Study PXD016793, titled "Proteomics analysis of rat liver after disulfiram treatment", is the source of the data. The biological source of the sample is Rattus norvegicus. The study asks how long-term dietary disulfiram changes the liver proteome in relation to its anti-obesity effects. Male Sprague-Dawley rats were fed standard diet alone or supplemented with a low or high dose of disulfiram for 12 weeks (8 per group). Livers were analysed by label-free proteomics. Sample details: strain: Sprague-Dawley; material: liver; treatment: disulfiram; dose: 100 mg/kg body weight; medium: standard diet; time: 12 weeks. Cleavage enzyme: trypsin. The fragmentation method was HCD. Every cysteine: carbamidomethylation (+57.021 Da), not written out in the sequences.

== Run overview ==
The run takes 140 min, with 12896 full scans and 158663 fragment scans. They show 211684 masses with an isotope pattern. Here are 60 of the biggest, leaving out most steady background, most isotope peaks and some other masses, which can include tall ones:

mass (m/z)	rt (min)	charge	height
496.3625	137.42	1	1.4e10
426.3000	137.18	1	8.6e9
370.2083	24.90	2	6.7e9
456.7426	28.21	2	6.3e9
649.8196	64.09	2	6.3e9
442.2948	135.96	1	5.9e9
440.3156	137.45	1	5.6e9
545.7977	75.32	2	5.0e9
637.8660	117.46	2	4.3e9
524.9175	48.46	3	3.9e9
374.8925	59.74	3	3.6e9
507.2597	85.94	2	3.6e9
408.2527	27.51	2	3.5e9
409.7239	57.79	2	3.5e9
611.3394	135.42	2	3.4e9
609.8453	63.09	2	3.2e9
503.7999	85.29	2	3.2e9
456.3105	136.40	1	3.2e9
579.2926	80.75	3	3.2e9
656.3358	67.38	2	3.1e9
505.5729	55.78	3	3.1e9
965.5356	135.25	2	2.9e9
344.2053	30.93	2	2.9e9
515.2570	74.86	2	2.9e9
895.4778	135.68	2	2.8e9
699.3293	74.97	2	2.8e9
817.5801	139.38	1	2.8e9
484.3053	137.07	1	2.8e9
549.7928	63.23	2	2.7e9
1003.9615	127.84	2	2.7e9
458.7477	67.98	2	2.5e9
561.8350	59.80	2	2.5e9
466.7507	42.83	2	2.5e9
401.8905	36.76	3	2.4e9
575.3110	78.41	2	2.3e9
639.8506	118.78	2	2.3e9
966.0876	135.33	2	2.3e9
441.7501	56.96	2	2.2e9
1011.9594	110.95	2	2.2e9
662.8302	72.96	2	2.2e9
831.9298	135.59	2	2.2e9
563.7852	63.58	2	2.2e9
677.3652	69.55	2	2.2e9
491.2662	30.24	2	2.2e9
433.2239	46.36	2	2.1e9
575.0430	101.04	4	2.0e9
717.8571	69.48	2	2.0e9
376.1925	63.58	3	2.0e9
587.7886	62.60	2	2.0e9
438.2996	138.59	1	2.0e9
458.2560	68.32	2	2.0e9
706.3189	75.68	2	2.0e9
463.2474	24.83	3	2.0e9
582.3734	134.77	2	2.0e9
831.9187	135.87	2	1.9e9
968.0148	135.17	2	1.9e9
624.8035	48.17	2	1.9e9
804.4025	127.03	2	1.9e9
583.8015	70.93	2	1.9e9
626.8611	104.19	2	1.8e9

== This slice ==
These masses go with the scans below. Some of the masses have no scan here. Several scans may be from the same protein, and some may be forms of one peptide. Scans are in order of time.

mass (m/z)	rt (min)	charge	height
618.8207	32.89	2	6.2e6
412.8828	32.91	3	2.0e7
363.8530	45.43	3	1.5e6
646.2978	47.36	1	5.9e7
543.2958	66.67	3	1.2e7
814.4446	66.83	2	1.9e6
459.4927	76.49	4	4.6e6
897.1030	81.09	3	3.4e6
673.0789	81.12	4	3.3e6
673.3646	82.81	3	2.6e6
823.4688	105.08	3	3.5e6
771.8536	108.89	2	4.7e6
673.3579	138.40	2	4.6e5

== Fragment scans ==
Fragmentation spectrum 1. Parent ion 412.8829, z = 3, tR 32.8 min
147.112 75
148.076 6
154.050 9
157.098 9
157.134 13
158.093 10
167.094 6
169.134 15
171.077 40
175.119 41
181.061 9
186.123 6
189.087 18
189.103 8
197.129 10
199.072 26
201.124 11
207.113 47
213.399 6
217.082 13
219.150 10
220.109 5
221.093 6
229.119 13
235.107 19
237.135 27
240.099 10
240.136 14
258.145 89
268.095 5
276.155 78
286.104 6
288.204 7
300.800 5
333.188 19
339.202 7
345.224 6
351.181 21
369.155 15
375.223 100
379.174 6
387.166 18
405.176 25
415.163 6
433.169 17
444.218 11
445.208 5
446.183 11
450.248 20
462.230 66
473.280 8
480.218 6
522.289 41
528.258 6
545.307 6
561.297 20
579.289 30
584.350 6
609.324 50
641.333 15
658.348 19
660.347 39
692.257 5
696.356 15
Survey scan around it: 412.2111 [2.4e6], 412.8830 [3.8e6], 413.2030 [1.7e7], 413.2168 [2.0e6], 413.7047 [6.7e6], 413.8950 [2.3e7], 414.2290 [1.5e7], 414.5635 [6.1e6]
Ranking:
1. VHNVEPVESAR | 99%
Source protein: Nucleobindin-2 (Nucb2, Q9JI85)
Assignments: 175.12 -> y1; 333.19 -> y3; 462.23 -> y4; 561.30 -> y5; 658.35 -> y6; 237.14 -> b2; 351.18 -> b3; 450.25 -> b4; 579.29 -> b5; 158.09 -> y1-NH3; 444.22 -> y4-H2O; 445.21 -> y4-NH3; 641.33 -> y6-NH3; 480.22 -> internal HNVE

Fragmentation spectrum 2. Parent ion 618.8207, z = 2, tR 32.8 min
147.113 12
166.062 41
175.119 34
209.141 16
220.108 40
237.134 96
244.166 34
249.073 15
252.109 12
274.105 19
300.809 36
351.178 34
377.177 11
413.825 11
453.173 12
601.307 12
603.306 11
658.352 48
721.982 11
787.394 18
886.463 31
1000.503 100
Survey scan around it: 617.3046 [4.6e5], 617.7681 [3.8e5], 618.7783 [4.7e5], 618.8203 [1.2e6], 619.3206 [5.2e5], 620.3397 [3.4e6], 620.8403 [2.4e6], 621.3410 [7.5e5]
The same neutral mass as scan 1, in a different charge state and at about the same time. Shared peaks include scan 1's b2, b3, y1 and y6.
Ranking:
1. VHNVEPVESAR | 99%
Source protein: Nucleobindin-2 (Nucb2, Q9JI85)
Assignments: 175.12 -> y1; 658.35 -> y6; 787.39 -> y7; 886.46 -> y8; 1000.50 -> y9; 237.13 -> b2; 351.18 -> b3; 209.14 -> a2; 252.11 -> internal HN

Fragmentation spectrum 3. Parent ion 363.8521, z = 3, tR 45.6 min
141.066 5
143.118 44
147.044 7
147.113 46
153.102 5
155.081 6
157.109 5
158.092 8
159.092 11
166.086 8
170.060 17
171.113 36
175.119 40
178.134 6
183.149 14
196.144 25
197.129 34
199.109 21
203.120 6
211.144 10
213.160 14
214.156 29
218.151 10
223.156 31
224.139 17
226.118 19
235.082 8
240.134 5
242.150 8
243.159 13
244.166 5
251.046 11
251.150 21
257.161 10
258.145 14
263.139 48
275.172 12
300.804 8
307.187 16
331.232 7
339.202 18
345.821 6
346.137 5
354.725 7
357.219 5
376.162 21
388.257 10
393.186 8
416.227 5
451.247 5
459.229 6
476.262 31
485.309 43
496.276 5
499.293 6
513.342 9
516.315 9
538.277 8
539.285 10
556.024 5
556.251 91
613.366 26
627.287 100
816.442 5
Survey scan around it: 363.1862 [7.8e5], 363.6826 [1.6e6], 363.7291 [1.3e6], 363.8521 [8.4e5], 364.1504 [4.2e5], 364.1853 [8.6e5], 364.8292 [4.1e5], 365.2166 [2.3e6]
Ranking: no confident match

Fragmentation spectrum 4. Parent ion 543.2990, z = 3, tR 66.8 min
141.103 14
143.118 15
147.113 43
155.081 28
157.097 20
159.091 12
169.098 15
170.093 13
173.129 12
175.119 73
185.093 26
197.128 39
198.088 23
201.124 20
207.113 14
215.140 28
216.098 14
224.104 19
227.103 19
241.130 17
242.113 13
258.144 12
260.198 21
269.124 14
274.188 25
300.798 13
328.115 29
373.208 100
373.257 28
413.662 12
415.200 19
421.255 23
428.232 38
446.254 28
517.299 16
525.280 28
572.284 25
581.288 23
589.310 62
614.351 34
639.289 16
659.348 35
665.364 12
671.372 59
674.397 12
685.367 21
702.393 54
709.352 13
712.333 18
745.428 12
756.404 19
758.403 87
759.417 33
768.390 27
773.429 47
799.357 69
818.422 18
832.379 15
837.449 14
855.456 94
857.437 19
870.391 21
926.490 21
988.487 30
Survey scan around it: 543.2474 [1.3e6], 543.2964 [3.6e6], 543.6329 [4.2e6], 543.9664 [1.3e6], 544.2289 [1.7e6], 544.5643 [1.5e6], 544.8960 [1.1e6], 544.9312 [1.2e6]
Ranking:
1. KFQQGIAPSGPAGELK | 99%
Source protein: Nucleobindin-2 (Nucb2, Q9JI85)
Assignments: 147.11 -> y1; 260.20 -> y2; 446.25 -> y4; 517.30 -> y5; 614.35 -> y6; 671.37 -> y7; 758.40 -> y8; 855.46 -> y9; 428.23 -> y9^2; 926.49 -> y10; 589.31 -> b5; 702.39 -> b6; 773.43 -> b7; 837.45 -> y9-H2O; 572.28 -> b5-NH3; 685.37 -> b6-NH3; 756.40 -> b7-NH3; 674.40 -> a6; 224.10 -> internal PSG-H2O; 242.11 -> internal PSG

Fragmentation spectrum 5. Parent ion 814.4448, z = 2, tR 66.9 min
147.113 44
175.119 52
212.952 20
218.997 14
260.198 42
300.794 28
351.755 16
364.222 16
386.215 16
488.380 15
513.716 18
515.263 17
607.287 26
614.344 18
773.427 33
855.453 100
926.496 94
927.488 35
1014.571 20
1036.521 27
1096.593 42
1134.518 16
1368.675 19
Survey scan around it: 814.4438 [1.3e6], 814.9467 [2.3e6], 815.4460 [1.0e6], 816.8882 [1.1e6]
The same neutral mass as scan 4, at another charge and at about the same time. The peaks in common include that scan's b7, y1, y2, y6, y9 and y10.
Ranking:
1. KFQQGIAPSGPAGELK | 90%
Source protein: Nucleobindin-2 (Nucb2, Q9JI85)
Assignments: 147.11 -> y1; 260.20 -> y2; 614.34 -> y6; 855.45 -> y9; 926.50 -> y10; 1096.59 -> y12; 773.43 -> b7; 1368.68 -> b14; 386.22 -> b3-H2O; 515.26 -> b4-NH3

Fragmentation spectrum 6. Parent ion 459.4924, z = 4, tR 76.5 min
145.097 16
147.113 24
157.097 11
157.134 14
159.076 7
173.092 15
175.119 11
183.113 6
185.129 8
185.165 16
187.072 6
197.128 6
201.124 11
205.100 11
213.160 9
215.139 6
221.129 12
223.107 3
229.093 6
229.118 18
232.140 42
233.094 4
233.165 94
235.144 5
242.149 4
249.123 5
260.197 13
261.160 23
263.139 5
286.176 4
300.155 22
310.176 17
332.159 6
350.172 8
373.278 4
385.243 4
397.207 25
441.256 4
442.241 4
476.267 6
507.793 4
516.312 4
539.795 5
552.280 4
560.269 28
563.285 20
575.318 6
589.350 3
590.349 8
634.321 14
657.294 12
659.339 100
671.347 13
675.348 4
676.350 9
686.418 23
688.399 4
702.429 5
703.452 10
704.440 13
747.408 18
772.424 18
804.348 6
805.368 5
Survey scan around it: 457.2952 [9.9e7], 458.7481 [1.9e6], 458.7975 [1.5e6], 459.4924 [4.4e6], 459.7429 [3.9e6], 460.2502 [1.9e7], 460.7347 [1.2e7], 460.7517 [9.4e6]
Ranking:
1. LDALQDTGM[Oxidation]NHHLLLK | 90%
Source protein: Nucleobindin-2 (Nucb2, Q9JI85)
Assignments: 147.11 -> y1; 260.20 -> y2; 373.28 -> y3; 539.80 -> y9^2; 229.12 -> b2; 300.16 -> b3; 507.79 -> y9-CH4SO^2; 201.12 -> a2

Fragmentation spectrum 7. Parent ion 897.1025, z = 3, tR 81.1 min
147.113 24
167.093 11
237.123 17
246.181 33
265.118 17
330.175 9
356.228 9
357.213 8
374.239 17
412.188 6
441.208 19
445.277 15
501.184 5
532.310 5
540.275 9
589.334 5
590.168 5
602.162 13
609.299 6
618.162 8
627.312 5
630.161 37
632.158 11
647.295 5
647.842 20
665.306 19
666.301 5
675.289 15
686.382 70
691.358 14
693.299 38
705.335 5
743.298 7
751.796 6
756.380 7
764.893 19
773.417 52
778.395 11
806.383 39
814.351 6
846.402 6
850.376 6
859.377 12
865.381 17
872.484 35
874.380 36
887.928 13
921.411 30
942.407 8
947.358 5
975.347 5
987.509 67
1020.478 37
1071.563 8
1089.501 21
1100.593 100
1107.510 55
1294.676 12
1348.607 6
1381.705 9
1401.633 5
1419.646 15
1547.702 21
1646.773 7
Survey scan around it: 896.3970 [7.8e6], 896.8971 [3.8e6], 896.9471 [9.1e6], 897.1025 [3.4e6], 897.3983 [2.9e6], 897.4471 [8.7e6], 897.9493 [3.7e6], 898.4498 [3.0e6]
Ranking:
1. [Gln->pyro-Glu]-QHDHLEAQKQEYQQAVQQLEQK | 90%
Source protein: Nucleobindin-2 (Nucb2, Q9JI85)
Assignments: 147.11 -> y1; 773.42 -> y6; 872.48 -> y7; 501.18 -> b4; 814.35 -> b7; 942.41 -> b8; 865.38 -> b14-NH3^2

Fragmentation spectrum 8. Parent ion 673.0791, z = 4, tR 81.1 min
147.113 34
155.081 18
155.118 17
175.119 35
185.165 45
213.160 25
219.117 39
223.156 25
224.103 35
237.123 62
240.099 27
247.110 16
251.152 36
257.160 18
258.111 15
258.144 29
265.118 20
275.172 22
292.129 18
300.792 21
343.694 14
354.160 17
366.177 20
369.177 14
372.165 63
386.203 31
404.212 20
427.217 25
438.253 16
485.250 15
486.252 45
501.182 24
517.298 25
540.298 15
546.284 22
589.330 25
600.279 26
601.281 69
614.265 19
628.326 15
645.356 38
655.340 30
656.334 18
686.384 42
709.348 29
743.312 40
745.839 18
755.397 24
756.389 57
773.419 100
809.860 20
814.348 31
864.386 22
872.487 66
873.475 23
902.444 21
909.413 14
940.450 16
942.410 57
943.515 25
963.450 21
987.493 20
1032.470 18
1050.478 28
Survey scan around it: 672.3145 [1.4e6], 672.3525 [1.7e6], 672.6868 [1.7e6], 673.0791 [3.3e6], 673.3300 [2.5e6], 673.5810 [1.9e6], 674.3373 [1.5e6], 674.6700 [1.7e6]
The same neutral mass as scan 7, in a different charge state and at about the same time. Shared peaks include that scan's b4, b7, b8, y1, y6 and y7.
Ranking:
1. [Gln->pyro-Glu]-QHDHLEAQKQEYQQAVQQLEQK | 99%
Source protein: Nucleobindin-2 (Nucb2, Q9JI85)
Assignments: 147.11 -> y1; 275.17 -> y2; 404.21 -> y3; 517.30 -> y4; 645.36 -> y5; 773.42 -> y6; 872.49 -> y7; 943.52 -> y8; 501.18 -> b4; 614.27 -> b5; 743.31 -> b6; 372.17 -> b6^2; 814.35 -> b7; 942.41 -> b8; 745.84 -> b12^2; 809.86 -> b13^2; 909.41 -> b15^2; 257.16 -> y2-H2O; 258.14 -> y2-NH3; 386.20 -> y3-H2O; 628.33 -> y5-NH3; 755.40 -> y6-H2O; 756.39 -> y6-NH3; 223.16 -> internal HL-CO; 240.10 -> internal QE-H2O; 251.15 -> internal HL; 258.11 -> internal QE; 292.13 -> internal YQ; 366.18 -> internal DHL

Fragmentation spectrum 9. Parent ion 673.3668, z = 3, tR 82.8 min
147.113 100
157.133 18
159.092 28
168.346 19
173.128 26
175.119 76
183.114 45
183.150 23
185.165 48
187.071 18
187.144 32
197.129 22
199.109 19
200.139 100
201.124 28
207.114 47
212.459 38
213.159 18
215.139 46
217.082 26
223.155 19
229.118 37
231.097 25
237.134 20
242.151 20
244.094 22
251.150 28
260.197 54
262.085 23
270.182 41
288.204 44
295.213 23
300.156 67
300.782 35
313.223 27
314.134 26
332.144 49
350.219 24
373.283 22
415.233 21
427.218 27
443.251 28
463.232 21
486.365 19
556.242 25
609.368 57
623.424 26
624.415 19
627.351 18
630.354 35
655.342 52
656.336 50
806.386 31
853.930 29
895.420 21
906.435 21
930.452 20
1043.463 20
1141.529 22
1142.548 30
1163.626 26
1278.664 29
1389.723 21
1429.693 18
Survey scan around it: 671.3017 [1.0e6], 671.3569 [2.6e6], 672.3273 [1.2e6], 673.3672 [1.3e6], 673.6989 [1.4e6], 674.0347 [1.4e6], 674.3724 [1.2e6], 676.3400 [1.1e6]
Against scan 6, this peptide measures about 183.14 Da heavier. The peaks in common include scan 6's y1, y2 and y3.
Ranking:
1. AKLDALQDTGMNHHLLLK | 99%
Source protein: Nucleobindin-2 (Nucb2, Q9JI85)
Assignments: 147.11 -> y1; 260.20 -> y2; 373.28 -> y3; 187.14 -> y3^2; 486.37 -> y4; 623.42 -> y5; 1163.63 -> y10; 1278.66 -> y11; 200.14 -> b2; 313.22 -> b3; 183.11 -> b2-NH3; 295.21 -> b3-H2O; 300.16 -> internal LDA

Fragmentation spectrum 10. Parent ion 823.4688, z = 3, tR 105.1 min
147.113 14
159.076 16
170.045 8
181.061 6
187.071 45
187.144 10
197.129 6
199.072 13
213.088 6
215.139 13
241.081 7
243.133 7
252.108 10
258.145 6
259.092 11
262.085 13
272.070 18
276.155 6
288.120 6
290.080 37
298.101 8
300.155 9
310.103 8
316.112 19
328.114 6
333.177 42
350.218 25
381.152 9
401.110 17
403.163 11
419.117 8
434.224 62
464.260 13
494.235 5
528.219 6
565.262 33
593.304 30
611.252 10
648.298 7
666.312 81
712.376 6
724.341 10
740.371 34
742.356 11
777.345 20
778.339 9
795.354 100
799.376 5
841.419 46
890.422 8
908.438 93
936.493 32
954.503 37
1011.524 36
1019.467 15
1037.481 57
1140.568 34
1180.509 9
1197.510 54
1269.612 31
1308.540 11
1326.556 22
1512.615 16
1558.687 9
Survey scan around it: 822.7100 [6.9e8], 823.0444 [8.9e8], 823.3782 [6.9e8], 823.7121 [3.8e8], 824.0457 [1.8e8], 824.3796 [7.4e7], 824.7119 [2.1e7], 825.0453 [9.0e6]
Ranking: no reliable match
Part of the spectrum fits: VIHNEFTLGEECELETMTGEK, 3+, precursor 822.71. Ions: 147.11 -> y1; 276.16 -> y2; 333.18 -> y3; 350.22 -> b3; 434.22 -> y4; 464.26 -> b4; 565.26 -> y5; 593.30 -> b5; 666.31 -> y6; 740.37 -> b6; 795.35 -> y7; 841.42 -> b7; 908.44 -> y8; 954.50 -> b8; 1011.52 -> b9; 1037.48 -> y9; 1140.57 -> b10; 1197.51 -> y10; 1269.61 -> b11; 1326.56 -> y11; 1512.62 -> y13; 1558.69 -> b13

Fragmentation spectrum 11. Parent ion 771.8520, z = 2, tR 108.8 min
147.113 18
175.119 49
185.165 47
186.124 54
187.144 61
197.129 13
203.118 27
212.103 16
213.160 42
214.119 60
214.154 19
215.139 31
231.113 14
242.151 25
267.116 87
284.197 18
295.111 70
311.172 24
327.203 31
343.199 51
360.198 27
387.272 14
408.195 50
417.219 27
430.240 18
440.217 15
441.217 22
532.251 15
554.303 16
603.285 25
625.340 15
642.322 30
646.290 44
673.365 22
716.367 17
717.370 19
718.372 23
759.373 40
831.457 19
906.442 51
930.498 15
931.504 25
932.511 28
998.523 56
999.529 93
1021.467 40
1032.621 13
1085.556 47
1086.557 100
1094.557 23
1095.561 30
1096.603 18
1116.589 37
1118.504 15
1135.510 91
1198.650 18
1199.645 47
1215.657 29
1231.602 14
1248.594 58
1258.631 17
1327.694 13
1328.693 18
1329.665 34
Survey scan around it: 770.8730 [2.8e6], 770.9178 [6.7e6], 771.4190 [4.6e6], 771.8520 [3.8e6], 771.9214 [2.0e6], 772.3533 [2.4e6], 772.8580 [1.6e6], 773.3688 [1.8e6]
Ranking:
1. M[Oxidation]FLNDFLNDQNR | 99%
Source protein: Hydroxymethylglutaryl-CoA synthase, cytoplasmic (Hmgcs1, P17425)
Assignments: 175.12 -> y1; 417.22 -> y3; 532.25 -> y4; 646.29 -> y5; 759.37 -> y6; 906.44 -> y7; 1021.47 -> y8; 1135.51 -> y9; 1248.59 -> y10; 295.11 -> b2; 408.20 -> b3; 231.11 -> b2-CH4SO; 267.12 -> a2
Probable second peptide in the scan: TLQISPLDNGDLVR, 2+, precursor 770.92. Ions: 215.14 -> b2; 343.20 -> b3; 387.27 -> y3; 673.37 -> y6; 998.52 -> y9; 1085.56 -> y10

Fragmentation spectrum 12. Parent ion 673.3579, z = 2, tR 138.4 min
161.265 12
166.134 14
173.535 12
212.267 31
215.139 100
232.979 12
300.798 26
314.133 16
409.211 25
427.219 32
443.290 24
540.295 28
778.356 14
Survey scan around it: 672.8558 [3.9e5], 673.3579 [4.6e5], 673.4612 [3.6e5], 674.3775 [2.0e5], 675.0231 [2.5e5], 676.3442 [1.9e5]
Ranking:
1. HLASRSRESFR | 50%
Source protein: KIAA1671 homolog (Kiaa1671, A0A8I6AS67), if the peptide is right
Assignments: 409.21 -> b4

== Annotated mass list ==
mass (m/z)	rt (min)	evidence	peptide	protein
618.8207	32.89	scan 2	VHNVEPVESAR	Nucb2
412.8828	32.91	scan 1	VHNVEPVESAR	Nucb2
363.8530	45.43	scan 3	not assigned	-
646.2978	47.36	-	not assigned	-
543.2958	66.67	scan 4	KFQQGIAPSGPAGELK	Nucb2
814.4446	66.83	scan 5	KFQQGIAPSGPAGELK	Nucb2
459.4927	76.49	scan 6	LDALQDTGM[Oxidation]NHHLLLK	Nucb2
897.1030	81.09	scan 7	[Gln->pyro-Glu]-QHDHLEAQKQEYQQAVQQLEQK	Nucb2
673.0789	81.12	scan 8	[Gln->pyro-Glu]-QHDHLEAQKQEYQQAVQQLEQK	Nucb2
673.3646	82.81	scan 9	AKLDALQDTGMNHHLLLK	Nucb2
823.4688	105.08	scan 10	not assigned	-
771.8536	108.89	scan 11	M[Oxidation]FLNDFLNDQNR	Hmgcs1
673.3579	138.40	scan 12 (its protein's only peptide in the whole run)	HLASRSRESFR (only a guess)	KIAA1671 homolog (A0A8I6AS67), if the peptide is right (rests on one peptide)

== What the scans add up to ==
- Scans 1, 2, 4, 5, 6, 7, 8 and 9: 5 peptides of Nucleobindin-2 (Nucb2, Q9JI85). These scans cover residues 34-44, 120-137 and 378-415 of its 420 residues.